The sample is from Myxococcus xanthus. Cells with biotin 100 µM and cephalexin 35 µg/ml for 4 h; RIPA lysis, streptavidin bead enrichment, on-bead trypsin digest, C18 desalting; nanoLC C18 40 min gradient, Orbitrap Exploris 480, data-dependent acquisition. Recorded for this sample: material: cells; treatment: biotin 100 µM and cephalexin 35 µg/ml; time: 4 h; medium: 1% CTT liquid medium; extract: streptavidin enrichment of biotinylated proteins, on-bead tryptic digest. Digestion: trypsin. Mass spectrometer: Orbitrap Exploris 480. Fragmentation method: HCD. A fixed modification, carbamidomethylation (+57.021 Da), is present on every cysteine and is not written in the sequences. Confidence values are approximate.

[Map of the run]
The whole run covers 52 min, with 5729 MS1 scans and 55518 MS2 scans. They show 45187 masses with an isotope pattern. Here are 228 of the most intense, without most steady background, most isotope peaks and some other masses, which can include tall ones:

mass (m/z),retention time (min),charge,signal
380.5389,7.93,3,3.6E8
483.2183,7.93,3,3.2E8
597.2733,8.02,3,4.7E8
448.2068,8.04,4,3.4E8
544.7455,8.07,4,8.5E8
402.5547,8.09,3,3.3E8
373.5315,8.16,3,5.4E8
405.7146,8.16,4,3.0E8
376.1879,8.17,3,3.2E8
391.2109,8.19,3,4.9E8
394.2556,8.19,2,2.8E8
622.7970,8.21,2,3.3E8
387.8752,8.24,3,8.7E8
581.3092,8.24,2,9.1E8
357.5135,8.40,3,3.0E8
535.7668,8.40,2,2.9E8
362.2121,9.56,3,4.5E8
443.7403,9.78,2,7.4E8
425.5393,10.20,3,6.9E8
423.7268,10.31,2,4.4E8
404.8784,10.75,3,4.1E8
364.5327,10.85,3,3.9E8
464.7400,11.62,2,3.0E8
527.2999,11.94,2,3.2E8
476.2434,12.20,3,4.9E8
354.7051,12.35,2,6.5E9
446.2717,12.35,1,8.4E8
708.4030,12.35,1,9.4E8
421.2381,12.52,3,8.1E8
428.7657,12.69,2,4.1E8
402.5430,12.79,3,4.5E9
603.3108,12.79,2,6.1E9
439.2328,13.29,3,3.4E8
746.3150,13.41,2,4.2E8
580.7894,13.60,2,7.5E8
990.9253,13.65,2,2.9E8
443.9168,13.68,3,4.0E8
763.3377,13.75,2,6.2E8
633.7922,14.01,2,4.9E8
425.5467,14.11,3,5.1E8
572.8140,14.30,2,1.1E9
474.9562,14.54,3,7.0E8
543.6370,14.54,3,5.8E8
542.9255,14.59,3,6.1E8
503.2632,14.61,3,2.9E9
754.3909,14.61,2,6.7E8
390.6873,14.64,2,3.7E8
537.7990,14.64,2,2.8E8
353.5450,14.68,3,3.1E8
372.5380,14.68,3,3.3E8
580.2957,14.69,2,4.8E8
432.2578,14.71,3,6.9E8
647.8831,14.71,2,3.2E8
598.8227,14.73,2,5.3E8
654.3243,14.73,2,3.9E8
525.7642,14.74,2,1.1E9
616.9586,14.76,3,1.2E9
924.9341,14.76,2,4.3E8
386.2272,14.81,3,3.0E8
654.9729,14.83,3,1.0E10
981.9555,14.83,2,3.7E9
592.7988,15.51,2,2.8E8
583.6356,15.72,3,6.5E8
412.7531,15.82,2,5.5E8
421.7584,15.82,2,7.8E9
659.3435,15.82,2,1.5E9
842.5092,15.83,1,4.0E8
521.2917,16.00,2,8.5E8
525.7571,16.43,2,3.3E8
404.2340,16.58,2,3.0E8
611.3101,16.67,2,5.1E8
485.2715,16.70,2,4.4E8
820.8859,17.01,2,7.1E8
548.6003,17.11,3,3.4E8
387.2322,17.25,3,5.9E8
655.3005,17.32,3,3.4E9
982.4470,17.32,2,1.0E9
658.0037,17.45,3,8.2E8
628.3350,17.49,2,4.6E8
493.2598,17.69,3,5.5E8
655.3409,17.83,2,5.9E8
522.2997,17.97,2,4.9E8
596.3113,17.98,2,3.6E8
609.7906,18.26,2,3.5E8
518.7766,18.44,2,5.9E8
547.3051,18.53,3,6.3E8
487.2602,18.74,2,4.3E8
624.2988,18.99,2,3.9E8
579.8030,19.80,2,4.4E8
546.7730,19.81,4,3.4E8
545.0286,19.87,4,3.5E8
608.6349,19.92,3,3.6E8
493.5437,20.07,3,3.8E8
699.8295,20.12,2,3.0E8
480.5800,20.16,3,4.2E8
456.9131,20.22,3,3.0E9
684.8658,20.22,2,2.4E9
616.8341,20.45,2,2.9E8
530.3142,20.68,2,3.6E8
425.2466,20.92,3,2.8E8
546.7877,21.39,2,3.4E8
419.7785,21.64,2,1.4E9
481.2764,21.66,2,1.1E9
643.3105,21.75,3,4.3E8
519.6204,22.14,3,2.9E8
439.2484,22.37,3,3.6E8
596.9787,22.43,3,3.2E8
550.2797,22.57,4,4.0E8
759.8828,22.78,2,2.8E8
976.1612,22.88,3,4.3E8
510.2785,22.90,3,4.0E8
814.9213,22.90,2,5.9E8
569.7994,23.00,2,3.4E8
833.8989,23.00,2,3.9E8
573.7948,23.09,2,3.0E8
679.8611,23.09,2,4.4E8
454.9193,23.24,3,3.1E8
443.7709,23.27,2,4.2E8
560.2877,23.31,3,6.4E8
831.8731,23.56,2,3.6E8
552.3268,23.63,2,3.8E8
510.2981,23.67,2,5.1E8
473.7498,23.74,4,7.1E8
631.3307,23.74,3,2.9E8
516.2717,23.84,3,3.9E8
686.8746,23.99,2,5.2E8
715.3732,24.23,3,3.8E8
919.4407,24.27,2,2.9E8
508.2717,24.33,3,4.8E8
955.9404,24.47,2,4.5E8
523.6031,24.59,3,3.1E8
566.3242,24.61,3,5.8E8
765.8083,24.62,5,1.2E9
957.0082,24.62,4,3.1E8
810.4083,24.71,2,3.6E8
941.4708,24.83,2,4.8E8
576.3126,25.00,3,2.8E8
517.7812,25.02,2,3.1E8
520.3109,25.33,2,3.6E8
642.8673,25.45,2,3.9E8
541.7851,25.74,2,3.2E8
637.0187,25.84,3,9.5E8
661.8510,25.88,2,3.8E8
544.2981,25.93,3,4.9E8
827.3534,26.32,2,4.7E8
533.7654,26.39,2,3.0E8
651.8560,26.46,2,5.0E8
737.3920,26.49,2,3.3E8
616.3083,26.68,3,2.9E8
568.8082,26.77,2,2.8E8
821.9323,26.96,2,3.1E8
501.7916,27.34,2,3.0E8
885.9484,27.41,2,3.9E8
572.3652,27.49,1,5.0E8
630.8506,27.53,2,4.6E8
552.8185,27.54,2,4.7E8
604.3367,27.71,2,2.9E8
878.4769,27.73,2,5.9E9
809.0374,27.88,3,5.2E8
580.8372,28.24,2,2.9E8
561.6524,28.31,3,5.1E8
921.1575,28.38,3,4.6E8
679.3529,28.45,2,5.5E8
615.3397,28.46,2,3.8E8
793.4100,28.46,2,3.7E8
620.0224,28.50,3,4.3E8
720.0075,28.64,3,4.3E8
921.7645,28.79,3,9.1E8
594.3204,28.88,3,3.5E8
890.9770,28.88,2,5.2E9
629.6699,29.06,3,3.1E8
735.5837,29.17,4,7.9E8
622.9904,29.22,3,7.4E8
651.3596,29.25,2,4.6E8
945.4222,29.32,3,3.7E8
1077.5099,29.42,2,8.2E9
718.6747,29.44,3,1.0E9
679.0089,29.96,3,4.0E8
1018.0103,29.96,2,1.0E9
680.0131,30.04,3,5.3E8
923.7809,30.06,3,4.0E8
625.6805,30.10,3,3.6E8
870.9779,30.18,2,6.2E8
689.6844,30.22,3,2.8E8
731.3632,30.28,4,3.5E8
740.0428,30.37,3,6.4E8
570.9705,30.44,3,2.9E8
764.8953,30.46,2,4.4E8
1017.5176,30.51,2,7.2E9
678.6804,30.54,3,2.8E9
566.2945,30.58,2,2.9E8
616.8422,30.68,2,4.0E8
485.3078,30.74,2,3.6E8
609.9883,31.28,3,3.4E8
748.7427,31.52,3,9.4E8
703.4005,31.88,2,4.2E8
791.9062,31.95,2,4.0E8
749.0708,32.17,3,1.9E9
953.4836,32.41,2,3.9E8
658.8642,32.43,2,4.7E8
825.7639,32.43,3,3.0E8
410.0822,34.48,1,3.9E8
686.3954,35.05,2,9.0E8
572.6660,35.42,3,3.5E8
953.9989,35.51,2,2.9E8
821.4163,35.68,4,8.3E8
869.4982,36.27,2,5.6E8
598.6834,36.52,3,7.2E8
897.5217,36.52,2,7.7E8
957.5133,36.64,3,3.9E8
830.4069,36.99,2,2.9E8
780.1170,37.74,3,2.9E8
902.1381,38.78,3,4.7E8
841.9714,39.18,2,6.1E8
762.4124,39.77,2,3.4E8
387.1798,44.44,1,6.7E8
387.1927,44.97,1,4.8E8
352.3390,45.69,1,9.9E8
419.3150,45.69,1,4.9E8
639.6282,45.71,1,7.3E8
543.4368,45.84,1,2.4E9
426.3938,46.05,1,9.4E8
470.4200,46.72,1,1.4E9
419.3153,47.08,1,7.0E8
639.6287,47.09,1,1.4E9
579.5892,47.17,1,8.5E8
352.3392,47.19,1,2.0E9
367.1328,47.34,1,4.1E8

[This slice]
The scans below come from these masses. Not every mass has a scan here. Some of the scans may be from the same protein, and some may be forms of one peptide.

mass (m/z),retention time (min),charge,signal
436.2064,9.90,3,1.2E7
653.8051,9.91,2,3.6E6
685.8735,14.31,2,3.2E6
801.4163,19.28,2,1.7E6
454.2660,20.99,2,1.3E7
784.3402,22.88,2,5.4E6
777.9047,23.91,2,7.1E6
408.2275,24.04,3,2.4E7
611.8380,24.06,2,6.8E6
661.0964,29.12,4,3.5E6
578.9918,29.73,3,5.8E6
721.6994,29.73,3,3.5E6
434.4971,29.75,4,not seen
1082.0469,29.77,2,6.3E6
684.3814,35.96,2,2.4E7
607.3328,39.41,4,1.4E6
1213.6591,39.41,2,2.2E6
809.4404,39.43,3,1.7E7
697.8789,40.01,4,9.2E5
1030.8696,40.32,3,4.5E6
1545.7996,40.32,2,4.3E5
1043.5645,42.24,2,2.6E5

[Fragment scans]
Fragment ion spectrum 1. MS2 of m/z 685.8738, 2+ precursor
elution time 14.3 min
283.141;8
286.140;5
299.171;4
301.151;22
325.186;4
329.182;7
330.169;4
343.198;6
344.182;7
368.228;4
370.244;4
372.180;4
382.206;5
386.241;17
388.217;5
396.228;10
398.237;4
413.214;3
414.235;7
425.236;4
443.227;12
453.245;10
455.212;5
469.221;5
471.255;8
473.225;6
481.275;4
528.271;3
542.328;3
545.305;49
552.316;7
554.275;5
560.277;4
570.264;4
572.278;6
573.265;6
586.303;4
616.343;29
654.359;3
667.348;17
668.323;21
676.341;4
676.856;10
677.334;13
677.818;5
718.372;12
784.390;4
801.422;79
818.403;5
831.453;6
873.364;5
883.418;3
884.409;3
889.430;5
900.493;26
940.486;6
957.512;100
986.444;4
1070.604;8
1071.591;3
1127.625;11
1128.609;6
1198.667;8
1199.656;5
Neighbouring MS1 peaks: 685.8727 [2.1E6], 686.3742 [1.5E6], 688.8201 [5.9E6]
Interpretation: ATAGLGVNAAPTATR
Probability correct: 0.99
Labelled peaks:
283.141,b4-H2O
299.171,int. AGLG
301.151,b4
343.198,int. TAGL
386.241,a5
396.228,b5-H2O
414.235,b5
453.245,b6-H2O
471.255,b6
545.305,y5
552.316,b7-H2O
616.343,y6
667.348,b8-NH3
784.390,y8-NH3
801.422,y8
900.493,y9
940.486,y10-NH3
957.512,y10
1070.604,y11
1127.625,y12
1198.667,y13

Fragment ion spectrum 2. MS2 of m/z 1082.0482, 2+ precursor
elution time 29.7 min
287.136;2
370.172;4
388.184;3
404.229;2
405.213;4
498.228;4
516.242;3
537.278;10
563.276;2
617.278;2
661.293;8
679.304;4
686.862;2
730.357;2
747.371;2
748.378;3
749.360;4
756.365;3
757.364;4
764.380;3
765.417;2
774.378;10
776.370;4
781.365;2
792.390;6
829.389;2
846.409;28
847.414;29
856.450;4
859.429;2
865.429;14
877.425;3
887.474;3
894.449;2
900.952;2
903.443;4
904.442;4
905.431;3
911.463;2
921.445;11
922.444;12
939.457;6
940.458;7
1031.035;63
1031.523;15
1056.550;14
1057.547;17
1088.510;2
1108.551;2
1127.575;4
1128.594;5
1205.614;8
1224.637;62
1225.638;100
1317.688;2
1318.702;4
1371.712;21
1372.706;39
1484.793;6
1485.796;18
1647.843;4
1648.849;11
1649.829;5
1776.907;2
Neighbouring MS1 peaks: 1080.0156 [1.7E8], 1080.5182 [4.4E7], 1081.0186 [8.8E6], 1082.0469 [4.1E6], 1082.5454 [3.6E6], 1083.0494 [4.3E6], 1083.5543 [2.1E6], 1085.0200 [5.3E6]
Interpretation: AGTGTQYLFPAPLPPDQYAR
Probability correct: 0.99
Labelled peaks:
287.136,b4
370.172,b5-H2O
388.184,b5
405.213,int. QYL
498.228,b6-H2O
516.242,b6
537.278,y4
661.293,b7-H2O
679.304,b7
749.360,y6
774.378,b8-H2O
792.390,b8
829.389,y7-NH3
846.409,y7
847.414,y7+i
911.463,a9
921.445,b9-H2O
922.444,b9-H2O+i
939.457,b9
940.458,b9+i
1056.550,y9
1057.547,y9+i
1127.575,y10
1224.637,y11
1317.688,b13
1371.712,y12
1484.793,y13
1647.843,y14

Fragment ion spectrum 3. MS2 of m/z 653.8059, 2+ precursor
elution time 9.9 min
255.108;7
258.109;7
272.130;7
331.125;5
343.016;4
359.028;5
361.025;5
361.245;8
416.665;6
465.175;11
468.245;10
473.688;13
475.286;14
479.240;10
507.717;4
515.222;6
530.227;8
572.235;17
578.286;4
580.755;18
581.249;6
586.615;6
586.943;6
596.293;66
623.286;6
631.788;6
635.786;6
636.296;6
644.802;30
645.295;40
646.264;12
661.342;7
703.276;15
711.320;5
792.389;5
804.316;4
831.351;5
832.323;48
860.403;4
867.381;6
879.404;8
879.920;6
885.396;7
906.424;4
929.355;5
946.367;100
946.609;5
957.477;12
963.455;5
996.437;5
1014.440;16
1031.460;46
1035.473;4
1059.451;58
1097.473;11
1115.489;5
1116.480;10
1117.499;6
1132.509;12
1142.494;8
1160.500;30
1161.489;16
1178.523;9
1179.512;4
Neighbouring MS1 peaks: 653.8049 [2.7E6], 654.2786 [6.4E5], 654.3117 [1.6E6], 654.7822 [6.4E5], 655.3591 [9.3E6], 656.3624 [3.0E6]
Interpretation: DRENMGENITK
Probability correct: 0.99
Labelled peaks:
255.108,b2-NH3
272.130,b2
361.245,y3
416.665,b7²⁺
465.175,b8-NH3²⁺
473.688,b8²⁺
475.286,y4
515.222,b4
530.227,b9²⁺
572.235,b10-NH3²⁺
580.755,b10²⁺
596.293,y10²⁺
644.802,precursor-H2O²⁺
645.295,precursor-NH3²⁺
646.264,b5
661.342,y6
703.276,b6
792.389,y7
832.323,b7
906.424,y8
929.355,b8-NH3
946.367,b8
1031.460,a9
1035.473,y9
1059.451,b9
1132.509,a10
1142.494,b10-H2O
1160.500,b10

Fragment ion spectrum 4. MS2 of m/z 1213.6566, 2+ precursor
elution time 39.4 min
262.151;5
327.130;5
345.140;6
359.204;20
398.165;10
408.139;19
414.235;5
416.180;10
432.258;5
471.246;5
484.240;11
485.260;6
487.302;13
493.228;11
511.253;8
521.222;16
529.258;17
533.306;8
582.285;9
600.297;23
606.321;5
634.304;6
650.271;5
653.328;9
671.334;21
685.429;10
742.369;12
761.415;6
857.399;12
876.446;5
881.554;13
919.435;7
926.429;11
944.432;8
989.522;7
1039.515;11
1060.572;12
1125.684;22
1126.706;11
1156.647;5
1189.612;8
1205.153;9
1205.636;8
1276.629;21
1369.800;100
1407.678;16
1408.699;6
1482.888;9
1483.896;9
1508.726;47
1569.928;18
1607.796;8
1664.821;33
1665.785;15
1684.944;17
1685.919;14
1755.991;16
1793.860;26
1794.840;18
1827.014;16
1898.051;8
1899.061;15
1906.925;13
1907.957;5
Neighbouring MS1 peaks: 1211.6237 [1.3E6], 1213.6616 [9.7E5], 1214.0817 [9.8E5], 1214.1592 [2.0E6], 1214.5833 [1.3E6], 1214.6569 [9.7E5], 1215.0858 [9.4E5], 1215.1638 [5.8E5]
Interpretation: DAASALAAADSLPFPFPVVVKPSR
Probability correct: 0.99
Labelled peaks:
262.151,y2
327.130,b4-H2O
345.140,b4
359.204,y3
398.165,b5-H2O
416.180,b5
487.302,y4
511.253,b6-H2O
529.258,b6
582.285,b7-H2O
600.297,b7
653.328,b8-H2O
671.334,b8
685.429,y6
742.369,b9
857.399,b10
881.554,y8
926.429,b11-H2O
944.432,b11
1039.515,b12-H2O
1125.684,y10
1205.153,precursor-NH3²⁺
1369.800,y12
1482.888,y13
1483.896,y13+i
1569.928,y14
1684.944,y15
1755.991,y16
1827.014,y17
1898.051,y18
1899.061,y18+i
Probable co-eluting peptide: YEDIIEGVTMSEALDEVTGLSR/2 at m/z 1214.08, with b3 408.139, y4 432.258, b4 521.222, y5 533.306, b5 634.304, y7 761.415, y8 876.446, b8 919.435, y9 989.522, y11 1189.612, y13 1407.678, y14 1508.726, y15 1607.796, y16 1664.821, y17 1793.860

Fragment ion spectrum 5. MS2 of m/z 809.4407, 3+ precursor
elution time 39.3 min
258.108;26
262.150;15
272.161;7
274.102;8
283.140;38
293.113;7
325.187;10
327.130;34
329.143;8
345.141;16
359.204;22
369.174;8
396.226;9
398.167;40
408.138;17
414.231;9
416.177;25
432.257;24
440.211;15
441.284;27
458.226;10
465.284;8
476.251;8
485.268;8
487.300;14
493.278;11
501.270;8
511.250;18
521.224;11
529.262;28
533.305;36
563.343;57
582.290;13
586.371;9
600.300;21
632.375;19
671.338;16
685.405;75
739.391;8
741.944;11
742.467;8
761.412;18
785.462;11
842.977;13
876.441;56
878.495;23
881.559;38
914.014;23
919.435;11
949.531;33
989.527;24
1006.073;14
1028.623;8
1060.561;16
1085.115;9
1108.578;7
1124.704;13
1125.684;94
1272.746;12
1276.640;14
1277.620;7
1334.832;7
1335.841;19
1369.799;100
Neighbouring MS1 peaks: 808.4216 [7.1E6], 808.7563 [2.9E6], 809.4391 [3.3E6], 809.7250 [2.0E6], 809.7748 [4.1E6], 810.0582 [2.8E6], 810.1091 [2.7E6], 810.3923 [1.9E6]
The same neutral mass as scan 4, in a different charge state and at about the same time. The peaks in common include that scan's b7, b8, y2, y3, y4, y8, y10 and y12.
Interpretation: DAASALAAADSLPFPFPVVVKPSR
Probability correct: 0.99
Labelled peaks:
258.108,b3
262.150,y2
272.161,int. SAL
274.102,int. ADS
327.130,b4-H2O
329.143,int. AAAD
345.141,b4
359.204,y3
398.167,b5-H2O
416.177,b5
441.284,y8²⁺
487.300,y4
501.270,a6
511.250,b6-H2O
529.262,b6
563.343,y10²⁺
582.290,b7-H2O
586.371,y5
600.300,b7
671.338,b8
685.405,y12²⁺
741.944,y13²⁺
785.462,y14²⁺
842.977,y15²⁺
878.495,y16²⁺
881.559,y8
914.014,y17²⁺
949.531,y18²⁺
1006.073,y19²⁺
1028.623,y9
1085.115,y21²⁺
1125.684,y10
1272.746,y11
1369.799,y12
Probable co-eluting peptide: YEDIIEGVTMSEALDEVTGLSR/3 at m/z 809.72, with b2 293.113, b3 408.138, y4 432.257, b4 521.224, y5 533.305, y6 632.375, y7 761.412, y8 876.441, y9 989.527, y10 1060.561, y12 1276.640

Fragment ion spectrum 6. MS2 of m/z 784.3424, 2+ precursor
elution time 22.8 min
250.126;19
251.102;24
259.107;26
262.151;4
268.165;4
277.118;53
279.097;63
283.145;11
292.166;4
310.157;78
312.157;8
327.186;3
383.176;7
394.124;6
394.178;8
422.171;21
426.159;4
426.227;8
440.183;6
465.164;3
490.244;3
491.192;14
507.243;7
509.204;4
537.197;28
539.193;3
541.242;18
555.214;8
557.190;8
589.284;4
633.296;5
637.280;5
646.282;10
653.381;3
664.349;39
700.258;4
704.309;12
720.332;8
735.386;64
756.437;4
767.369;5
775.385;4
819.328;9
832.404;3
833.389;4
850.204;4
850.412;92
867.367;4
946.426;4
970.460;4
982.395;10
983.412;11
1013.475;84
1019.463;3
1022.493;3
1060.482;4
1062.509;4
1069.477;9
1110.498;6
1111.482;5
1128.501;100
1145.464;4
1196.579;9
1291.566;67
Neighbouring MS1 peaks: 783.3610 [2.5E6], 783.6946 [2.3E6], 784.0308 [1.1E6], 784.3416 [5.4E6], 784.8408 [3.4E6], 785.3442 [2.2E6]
Interpretation: EFYDYDAK[Biotin]YK
Probability correct: 0.90
Labelled peaks:
251.102,int. YD-CO
259.107,b2-H2O
277.118,b2
279.097,int. YD
292.166,y2-H2O
394.124,int. DYD
422.171,b3-H2O
440.183,b3
465.164,int. DYDA
507.243,y6²⁺
537.197,b4-H2O
541.242,int. DAK[Biotin]
555.214,b4
557.190,int. YDYD
589.284,int. AK[Biotin]Y
637.280,y8-H2O²⁺
646.282,y8²⁺
664.349,y3
700.258,b5-H2O
704.309,int. YDAK[Biotin]
735.386,y4
832.404,y5-H2O
833.389,y5-NH3
850.412,y5
1013.475,y6
1110.498,y7-H2O
1111.482,y7-NH3
1128.501,y7
1291.566,y8

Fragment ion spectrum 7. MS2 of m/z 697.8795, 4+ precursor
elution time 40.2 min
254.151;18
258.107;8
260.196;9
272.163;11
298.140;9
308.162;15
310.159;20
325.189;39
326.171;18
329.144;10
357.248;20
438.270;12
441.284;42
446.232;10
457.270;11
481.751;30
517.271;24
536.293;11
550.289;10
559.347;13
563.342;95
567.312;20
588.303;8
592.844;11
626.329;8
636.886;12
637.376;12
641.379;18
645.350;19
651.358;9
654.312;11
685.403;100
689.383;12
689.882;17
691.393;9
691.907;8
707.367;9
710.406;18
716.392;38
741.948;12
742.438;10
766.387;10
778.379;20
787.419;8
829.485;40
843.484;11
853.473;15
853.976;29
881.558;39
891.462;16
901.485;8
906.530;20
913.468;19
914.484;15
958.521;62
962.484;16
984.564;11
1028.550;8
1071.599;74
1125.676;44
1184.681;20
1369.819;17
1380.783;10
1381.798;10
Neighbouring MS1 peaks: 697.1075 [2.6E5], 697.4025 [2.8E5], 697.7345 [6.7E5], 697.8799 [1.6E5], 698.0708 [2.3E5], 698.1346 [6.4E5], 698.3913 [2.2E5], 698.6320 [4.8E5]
Relative to scan 5, the neutral mass is about 362.19 Da heavier. The peaks in common include scan 5's y8, y8²⁺, y10, y10²⁺, y12, y12²⁺ and y13²⁺. Moved by the same mass: scan 5's b5 to 778.379 (b8 here), b6 to 891.462 (b9 here), b7 to 962.484 (b10 here).
Interpretation: SFKDAASALAAADSLPFPFPVVVKPSR
Probability correct: 0.90
Labelled peaks:
254.151,int. SAL-H2O
258.107,int. DAA
272.163,int. SAL
329.144,int. AAAD
441.284,y8²⁺
446.232,b9²⁺
457.270,y12³⁺
481.751,b10²⁺
517.271,b11²⁺
563.342,y10²⁺
636.886,y11²⁺
685.403,y12²⁺
741.948,y13²⁺
778.379,b8
881.558,y8
891.462,b9
962.484,b10
1125.676,y10
1369.819,y12

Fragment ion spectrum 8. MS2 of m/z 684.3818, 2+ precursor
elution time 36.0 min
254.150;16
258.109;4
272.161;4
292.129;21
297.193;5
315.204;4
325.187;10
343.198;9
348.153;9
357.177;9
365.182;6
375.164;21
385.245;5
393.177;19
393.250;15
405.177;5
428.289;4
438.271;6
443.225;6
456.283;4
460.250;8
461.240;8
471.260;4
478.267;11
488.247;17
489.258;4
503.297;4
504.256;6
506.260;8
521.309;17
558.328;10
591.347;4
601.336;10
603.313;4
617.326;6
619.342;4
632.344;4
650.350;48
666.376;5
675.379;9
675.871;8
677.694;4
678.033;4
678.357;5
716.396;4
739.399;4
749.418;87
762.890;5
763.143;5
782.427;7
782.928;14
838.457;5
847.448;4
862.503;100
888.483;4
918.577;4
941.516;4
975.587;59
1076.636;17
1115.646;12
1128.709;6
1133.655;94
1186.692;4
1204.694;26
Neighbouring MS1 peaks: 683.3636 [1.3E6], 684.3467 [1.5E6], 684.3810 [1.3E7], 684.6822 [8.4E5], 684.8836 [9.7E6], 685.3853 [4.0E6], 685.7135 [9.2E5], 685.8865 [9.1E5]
Interpretation: YAGTLLVEQFVK
Probability correct: 0.99
Labelled peaks:
254.150,int. GTL-H2O
258.109,int. EQ
272.161,int. GTL
292.129,b3
343.198,int. AGTL
357.177,int. VEQ
365.182,a4
375.164,b4-H2O
385.245,int. GTLL
393.177,b4
393.250,y3
405.177,int. EQF
478.267,a5
488.247,b5-H2O
503.297,y4-H2O
506.260,b5
521.309,y4
558.328,y10-H2O²⁺
591.347,a6
601.336,b6-H2O
619.342,b6
632.344,y5-H2O
650.350,y5
675.379,precursor-H2O²⁺
675.871,precursor-NH3²⁺
749.418,y6
847.448,b8
862.503,y7
975.587,y8
1076.636,y9
1115.646,y10-H2O
1133.655,y10
1186.692,y11-H2O
1204.694,y11

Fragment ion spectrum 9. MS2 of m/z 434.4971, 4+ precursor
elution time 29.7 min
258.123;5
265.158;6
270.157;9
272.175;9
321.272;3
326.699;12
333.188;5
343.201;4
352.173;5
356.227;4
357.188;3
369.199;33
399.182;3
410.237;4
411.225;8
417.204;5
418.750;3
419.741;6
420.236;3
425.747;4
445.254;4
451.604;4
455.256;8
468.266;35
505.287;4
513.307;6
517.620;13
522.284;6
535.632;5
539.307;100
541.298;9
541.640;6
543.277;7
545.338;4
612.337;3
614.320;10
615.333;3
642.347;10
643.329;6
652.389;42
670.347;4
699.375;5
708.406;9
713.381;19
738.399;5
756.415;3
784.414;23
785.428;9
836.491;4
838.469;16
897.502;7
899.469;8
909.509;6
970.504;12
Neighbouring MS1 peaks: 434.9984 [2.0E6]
Interpretation: LAAEKVDVAWLAVHGR
Probability correct: 0.99
Labelled peaks:
258.123,int. AW
270.157,y5²⁺
326.699,y6²⁺
352.173,y3-NH3
369.199,y3
411.225,y7-NH3²⁺
419.741,y7²⁺
455.256,y8²⁺
468.266,y4
513.307,b5
517.620,y14³⁺
522.284,y5-NH3
539.307,y5
541.298,y15³⁺
652.389,y6
838.469,y7
897.502,b9
909.509,y8

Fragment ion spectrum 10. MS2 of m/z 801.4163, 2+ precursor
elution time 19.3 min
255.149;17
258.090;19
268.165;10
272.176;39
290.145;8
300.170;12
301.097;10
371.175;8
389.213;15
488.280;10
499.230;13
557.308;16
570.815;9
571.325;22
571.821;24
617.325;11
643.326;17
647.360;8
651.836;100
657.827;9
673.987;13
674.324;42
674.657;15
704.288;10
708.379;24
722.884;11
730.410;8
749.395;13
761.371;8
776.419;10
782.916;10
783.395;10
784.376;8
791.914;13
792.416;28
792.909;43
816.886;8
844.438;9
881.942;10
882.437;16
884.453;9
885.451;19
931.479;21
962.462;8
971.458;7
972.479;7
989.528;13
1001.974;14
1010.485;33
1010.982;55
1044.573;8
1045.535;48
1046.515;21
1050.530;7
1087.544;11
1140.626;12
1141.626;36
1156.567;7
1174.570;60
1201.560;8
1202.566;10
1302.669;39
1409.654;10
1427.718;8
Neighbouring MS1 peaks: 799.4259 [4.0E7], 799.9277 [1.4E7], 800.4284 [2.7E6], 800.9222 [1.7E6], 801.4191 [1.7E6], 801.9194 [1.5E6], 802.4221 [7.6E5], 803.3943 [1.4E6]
Interpretation: WLKENSNLEVVDR
Probability correct: 0.99
Labelled peaks:
272.176,a2
290.145,y2
300.170,b2
371.175,b6-NH3²⁺
389.213,y3
488.280,y4
557.308,b4
617.325,y5
643.326,y11-NH3²⁺
651.836,y11²⁺
708.379,y12²⁺
730.410,y6
792.416,precursor-H2O²⁺
792.909,precursor-NH3²⁺
931.479,y8
1045.535,y9
1156.567,y10-H2O
1174.570,y10
1302.669,y11
1427.718,b12

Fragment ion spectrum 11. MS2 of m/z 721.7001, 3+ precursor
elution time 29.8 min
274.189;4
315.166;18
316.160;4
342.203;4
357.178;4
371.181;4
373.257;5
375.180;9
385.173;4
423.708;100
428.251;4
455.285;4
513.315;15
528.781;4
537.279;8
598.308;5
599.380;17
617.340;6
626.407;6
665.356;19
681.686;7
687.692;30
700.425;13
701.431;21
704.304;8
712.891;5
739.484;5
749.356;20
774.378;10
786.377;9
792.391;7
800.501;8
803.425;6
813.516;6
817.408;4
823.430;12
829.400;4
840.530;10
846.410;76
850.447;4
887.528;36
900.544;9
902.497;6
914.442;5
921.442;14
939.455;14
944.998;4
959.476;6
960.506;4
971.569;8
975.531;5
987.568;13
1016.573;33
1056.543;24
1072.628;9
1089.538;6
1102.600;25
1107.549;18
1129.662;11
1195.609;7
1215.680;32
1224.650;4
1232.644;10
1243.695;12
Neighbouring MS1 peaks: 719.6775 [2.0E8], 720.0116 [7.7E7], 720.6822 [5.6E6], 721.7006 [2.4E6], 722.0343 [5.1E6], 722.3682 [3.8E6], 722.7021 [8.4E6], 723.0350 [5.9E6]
The same neutral mass as scan 2, in a different charge state and at about the same time. The peaks in common include that scan's b8, b9, y4, y6, y7, y9 and y11.
Interpretation: AGTGTQYLFPAPLPPDQYAR
Probability correct: 0.90
Labelled peaks:
375.180,y6²⁺
423.708,y7²⁺
528.781,y9²⁺
537.279,y4
749.356,y6
774.378,b8-H2O
792.391,b8
846.410,y7
921.442,b9-H2O
939.455,b9
959.476,y8
1056.543,y9
1089.538,b11-H2O
1107.549,b11
1224.650,y11
Probable co-eluting peptide: SINLESVSQIVVR/2 at m/z 722.41, with y2 274.189, b3 315.166, y3 373.257, b4 428.251, y6 701.431, y7 800.501, y8 887.528, y9 1016.573, y10 1129.662, y11 1243.695

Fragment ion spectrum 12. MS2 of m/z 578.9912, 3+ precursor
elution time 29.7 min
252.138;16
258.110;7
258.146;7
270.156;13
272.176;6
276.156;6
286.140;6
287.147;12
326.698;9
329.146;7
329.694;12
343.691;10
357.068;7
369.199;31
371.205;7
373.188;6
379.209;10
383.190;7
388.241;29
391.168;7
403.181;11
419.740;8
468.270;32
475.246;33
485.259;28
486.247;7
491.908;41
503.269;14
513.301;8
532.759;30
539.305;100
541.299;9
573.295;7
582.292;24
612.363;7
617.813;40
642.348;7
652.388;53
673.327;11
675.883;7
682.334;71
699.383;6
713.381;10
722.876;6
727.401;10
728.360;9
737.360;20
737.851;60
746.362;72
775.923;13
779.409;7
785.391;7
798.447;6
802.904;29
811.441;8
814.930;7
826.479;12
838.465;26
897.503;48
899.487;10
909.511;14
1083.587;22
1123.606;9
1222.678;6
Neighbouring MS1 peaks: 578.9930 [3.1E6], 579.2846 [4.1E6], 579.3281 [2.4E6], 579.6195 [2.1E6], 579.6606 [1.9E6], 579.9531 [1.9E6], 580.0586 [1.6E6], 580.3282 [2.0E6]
Same neutral mass as scan 9, in a different charge state and at about the same time. Recurring here: scan 9's y5, y5²⁺, y6, y6²⁺, y7, y7²⁺, y8 and y15³⁺.
Interpretation: LAAEKVDVAWLAVHGR
Probability correct: 0.99
Labelled peaks:
270.156,y5²⁺
286.140,int. DVA
326.698,y6²⁺
369.199,y3
371.205,int. AWL
419.740,y7²⁺
468.270,y4
513.301,b5
539.305,y5
541.299,y15³⁺
612.363,b6
652.388,y6
675.883,y12²⁺
727.401,b7
775.923,y14²⁺
811.441,y15²⁺
826.479,b8
838.465,y7
897.503,b9
909.511,y8
1083.587,b10
1123.606,y10
1222.678,y11

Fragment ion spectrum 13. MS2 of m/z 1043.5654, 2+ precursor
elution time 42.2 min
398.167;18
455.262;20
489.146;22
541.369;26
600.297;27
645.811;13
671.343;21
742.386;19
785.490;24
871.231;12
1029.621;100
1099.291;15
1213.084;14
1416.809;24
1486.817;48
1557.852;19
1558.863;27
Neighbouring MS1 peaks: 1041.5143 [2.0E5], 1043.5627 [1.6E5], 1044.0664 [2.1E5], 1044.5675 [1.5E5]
Relative to scan 4, the neutral mass is about 340.18 Da lighter. Recurring here: that scan's b7, b8 and b9. Shifted by that mass: that scan's y8 to 541.369 (y5 here), y10 to 785.490 (y7 here), y12 to 1029.621 (y9 here), y17 to 1486.817 (y14 here), y18 to 1557.852 (y15 here).
Interpretation: DAASALAAADSLPFPFPVVVK
Probability correct: 0.90
Labelled peaks:
398.167,b5-H2O
455.262,int. LPFP
541.369,y5
600.297,b7
671.343,b8
742.386,b9
785.490,y7
1029.621,y9
1486.817,y14
1557.852,y15
1558.863,y15+i

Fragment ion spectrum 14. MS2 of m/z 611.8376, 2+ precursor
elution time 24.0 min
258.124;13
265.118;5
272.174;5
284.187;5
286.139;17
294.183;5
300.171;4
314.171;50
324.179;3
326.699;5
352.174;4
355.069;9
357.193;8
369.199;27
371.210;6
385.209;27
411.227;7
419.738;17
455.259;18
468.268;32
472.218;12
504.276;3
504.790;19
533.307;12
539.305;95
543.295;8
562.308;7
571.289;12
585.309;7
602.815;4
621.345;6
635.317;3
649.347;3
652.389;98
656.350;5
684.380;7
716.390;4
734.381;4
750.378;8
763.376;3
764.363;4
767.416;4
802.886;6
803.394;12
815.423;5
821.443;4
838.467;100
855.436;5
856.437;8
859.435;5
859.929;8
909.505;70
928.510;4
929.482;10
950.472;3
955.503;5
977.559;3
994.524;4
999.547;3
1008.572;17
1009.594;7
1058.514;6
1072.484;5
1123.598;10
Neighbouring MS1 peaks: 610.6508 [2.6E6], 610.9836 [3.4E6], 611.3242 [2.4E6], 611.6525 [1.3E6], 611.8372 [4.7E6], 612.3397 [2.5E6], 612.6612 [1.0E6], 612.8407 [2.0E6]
Relative to scan 12, this peptide measures about 512.29 Da lighter. The peaks in common include scan 12's y4, y5, y6, y6²⁺, y7, y7²⁺, y8 and y10. Moved by the same mass: that scan's b9 to 385.209 (b4 here), b10 to 571.289 (b5 here).
Interpretation: VDVAWLAVHGR
Probability correct: 0.99
Labelled peaks:
258.124,int. AW
272.174,int. WL-CO
286.139,int. DVA
300.171,int. WL
314.171,b3
326.699,y6²⁺
352.174,y3-NH3
357.193,int. VAW
369.199,y3
371.210,int. AWL
385.209,b4
411.227,y7-NH3²⁺
419.738,y7²⁺
455.259,y8²⁺
468.268,y4
472.218,int. DVAW
504.790,y9²⁺
539.305,y5
543.295,a5
562.308,y10²⁺
571.289,b5
652.389,y6
684.380,b6
821.443,y7-NH3
838.467,y7
909.505,y8
1008.572,y9
1123.598,y10

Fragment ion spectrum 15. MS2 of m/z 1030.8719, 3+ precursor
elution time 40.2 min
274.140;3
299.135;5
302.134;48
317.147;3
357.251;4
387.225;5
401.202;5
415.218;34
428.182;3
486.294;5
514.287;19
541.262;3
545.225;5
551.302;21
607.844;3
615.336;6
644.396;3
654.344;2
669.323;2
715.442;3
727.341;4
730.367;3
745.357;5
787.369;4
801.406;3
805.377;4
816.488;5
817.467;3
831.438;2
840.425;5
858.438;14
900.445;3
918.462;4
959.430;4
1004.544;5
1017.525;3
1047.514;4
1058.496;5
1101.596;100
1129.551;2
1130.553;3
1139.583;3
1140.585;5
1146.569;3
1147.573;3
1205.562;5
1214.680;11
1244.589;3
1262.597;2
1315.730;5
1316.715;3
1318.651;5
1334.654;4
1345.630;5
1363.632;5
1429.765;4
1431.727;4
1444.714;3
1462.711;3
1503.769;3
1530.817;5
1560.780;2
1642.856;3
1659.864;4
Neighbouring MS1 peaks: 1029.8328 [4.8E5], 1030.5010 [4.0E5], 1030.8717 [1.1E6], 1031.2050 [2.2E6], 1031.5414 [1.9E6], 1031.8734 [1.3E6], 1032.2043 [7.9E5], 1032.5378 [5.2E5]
Interpretation: SDVIVTDGGDVFLLETNTLPGMTASSLLPK
Probability correct: 0.99
Labelled peaks:
274.140,a3
299.135,int. TNT-H2O
302.134,b3
317.147,int. TNT
357.251,y3
387.225,a4
415.218,b4
486.294,a5
514.287,b5
551.302,y11²⁺
607.844,y12²⁺
615.336,b6
644.396,y6
715.442,y7
730.367,b7
816.488,y8
959.430,b10
1004.544,y10
1058.496,b11
1101.596,y11
1205.562,b12
1214.680,y12
1315.730,y13
1318.651,b13
1429.765,y14
1431.727,b14
1530.817,y15
1560.780,b15
1659.864,y16

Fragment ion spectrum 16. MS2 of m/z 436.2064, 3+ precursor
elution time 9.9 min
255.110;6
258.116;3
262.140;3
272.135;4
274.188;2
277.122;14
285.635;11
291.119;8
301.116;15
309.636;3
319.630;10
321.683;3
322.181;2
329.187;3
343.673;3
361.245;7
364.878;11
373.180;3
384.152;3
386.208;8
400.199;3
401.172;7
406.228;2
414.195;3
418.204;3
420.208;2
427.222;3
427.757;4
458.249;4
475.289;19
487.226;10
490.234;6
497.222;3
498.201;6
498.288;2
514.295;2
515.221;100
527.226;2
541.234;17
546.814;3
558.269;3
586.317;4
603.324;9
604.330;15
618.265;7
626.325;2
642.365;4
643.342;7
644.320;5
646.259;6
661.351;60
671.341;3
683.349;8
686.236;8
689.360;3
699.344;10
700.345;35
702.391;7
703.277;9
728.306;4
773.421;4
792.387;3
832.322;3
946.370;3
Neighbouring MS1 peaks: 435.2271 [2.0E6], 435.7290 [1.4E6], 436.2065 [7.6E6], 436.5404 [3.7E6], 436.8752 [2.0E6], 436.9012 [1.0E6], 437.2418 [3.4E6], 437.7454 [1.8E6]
The same neutral mass as scan 3, at another charge and at about the same time. The peaks in common include scan 3's b5, b6, b7, b8, y3, y4, y6 and y7.
Interpretation: DRENMGENITK
Probability correct: 0.99
Labelled peaks:
255.110,b2-NH3
258.116,b4²⁺
272.135,b2
301.116,int. GEN
361.245,y3
373.180,a3
384.152,b3-NH3
401.172,b3
414.195,int. GENI
475.289,y4
487.226,a4
498.201,b4-NH3
515.221,b4
586.317,y5-H2O
604.330,y5
618.265,a5
643.342,y6-H2O
644.320,y6-NH3
646.259,b5
661.351,y6
703.277,b6
792.387,y7
832.322,b7
946.370,b8

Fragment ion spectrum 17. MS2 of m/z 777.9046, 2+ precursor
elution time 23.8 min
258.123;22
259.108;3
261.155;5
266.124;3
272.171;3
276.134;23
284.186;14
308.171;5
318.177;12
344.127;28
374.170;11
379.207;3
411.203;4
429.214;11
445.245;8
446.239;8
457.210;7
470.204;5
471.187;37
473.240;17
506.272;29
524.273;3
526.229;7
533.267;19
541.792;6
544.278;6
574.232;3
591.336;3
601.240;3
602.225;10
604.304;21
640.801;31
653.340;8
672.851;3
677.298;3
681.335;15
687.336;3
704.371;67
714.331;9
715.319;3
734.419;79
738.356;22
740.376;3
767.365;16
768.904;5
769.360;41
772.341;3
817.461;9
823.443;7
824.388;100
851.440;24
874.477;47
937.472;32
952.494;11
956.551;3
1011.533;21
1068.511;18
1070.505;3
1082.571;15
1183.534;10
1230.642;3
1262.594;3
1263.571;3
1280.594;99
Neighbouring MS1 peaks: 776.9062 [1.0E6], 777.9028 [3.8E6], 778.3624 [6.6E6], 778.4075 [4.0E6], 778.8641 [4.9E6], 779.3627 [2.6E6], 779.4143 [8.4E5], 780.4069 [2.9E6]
Interpretation: [Gln->pyro-Glu]-QVYVAHGIPTPAYR
Probability correct: 0.99
Labelled peaks:
266.124,int. AHG
308.171,int. VAH
374.170,b3
379.207,int. AHGI
445.245,a4
473.240,b4
506.272,y4
541.792,y10²⁺
544.278,b5
653.340,a6
672.851,y12²⁺
681.335,b6
704.371,y6
738.356,b7
768.904,precursor-H2O²⁺
817.461,y7
823.443,a8
851.440,b8
874.477,y8
1011.533,y9
1082.571,y10
Probable co-eluting peptide: QFPDMIGYASQGGGK/2 at m/z 778.36, with y3 261.155, b2 276.134, y4 318.177, y5 446.239, y6 533.267, y7 604.304, y8 767.365, y9 824.388, y10 937.472, y11 1068.511, y12 1183.534, y13 1280.594

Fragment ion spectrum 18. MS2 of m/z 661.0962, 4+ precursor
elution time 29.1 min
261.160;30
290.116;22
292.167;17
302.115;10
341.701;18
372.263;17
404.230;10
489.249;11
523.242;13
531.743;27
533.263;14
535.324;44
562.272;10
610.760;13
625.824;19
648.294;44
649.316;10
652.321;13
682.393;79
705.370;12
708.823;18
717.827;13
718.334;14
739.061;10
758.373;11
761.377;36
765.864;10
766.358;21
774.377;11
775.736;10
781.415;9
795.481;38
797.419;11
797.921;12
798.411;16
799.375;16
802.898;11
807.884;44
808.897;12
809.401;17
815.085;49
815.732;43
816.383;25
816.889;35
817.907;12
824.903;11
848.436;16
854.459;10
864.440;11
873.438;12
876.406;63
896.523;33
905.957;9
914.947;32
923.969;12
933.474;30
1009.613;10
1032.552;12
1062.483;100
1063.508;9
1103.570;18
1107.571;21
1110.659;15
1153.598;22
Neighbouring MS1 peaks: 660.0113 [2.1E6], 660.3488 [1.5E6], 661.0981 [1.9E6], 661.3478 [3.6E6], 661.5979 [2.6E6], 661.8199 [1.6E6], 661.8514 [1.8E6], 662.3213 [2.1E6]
Interpretation: VVTQSSDKEFHCLTITLFYKPK
Probability correct: 0.90
Labelled peaks:
341.701,y5²⁺
372.263,y3
535.324,y4
682.393,y5
766.358,b13²⁺
781.415,y19³⁺
795.481,y6
807.884,b14-H2O²⁺
815.085,y20³⁺
816.889,b14²⁺
864.440,b15-H2O²⁺
873.438,b15²⁺
896.523,y7
914.947,b16-H2O²⁺
923.969,b16²⁺
1009.613,y8
1107.571,y18²⁺
1110.659,y9

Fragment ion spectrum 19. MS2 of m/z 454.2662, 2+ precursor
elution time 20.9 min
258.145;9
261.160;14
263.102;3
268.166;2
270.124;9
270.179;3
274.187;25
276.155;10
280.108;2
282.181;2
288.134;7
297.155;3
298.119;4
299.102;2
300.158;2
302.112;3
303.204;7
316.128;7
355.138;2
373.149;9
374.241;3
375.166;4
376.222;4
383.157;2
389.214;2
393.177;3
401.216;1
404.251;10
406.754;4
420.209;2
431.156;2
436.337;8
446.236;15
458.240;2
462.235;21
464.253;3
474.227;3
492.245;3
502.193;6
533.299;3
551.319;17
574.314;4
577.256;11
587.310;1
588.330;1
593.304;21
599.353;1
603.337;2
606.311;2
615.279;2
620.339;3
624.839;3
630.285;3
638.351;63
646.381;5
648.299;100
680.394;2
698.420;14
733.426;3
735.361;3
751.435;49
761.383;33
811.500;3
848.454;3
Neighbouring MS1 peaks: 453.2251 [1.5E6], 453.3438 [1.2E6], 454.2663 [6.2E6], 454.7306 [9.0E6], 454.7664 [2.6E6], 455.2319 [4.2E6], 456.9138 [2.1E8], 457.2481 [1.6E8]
Interpretation: GVISFTGVK
Probability correct: 0.99
Labelled peaks:
258.145,int. TGV
270.179,b3
303.204,y3
376.222,y7²⁺
393.177,int. SFTG
404.251,y4
551.319,y5
620.339,y6-H2O
638.351,y6
733.426,y7-H2O
751.435,y7

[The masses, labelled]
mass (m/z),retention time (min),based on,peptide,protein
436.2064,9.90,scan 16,DRENMGENITK,Uncharacterized protein (A0A4Y6CM74)
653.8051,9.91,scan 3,DRENMGENITK,Uncharacterized protein (A0A4Y6CM74)
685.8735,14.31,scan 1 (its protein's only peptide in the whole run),ATAGLGVNAAPTATR,Novel STAND NTPase 3 domain-containing protein (Q1DB21) (rests on one peptide)
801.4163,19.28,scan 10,WLKENSNLEVVDR,Uncharacterized protein (A0A4Y6CM74)
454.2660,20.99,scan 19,GVISFTGVK,Uncharacterized protein (A0A4Y6CM74)
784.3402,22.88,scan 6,EFYDYDAK[Biotin]YK,ddl
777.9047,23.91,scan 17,[Gln->pyro-Glu]-QVYVAHGIPTPAYR,ddl
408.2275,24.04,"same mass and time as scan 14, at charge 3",VDVAWLAVHGR,ddl
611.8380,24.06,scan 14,VDVAWLAVHGR,ddl
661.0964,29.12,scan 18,VVTQSSDKEFHCLTITLFYKPK,Uncharacterized protein (A0A4Y6CM74)
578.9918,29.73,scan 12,LAAEKVDVAWLAVHGR,ddl
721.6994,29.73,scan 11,AGTGTQYLFPAPLPPDQYAR,ddl
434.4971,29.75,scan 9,LAAEKVDVAWLAVHGR,ddl
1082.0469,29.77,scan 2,AGTGTQYLFPAPLPPDQYAR,ddl
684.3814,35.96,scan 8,YAGTLLVEQFVK,ddl
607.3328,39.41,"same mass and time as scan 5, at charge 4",DAASALAAADSLPFPFPVVVKPSR,ddl
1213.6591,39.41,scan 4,DAASALAAADSLPFPFPVVVKPSR,ddl
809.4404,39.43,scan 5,DAASALAAADSLPFPFPVVVKPSR,ddl
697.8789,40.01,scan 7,SFKDAASALAAADSLPFPFPVVVKPSR,ddl
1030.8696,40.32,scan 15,SDVIVTDGGDVFLLETNTLPGMTASSLLPK,ddl
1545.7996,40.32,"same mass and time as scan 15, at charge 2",SDVIVTDGGDVFLLETNTLPGMTASSLLPK,ddl
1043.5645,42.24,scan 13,DAASALAAADSLPFPFPVVVK,ddl

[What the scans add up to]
- Scans 2, 4, 5, 6, 7, 8, 9, 11, 12, 13, 14, 15 and 17: 10 peptides of D-alanine--D-alanine ligase (ddl, Q1D0T3). These scans cover residues 63-78, 115-155, 181-192, 216-245 and 265-294 of its 318 residues.
- Scans 3, 10, 16, 18 and 19: 4 peptides of Uncharacterized protein (BHS09_29400, A0A4Y6CM74). These scans cover residues 2-10 and 19-64 of its 65 residues.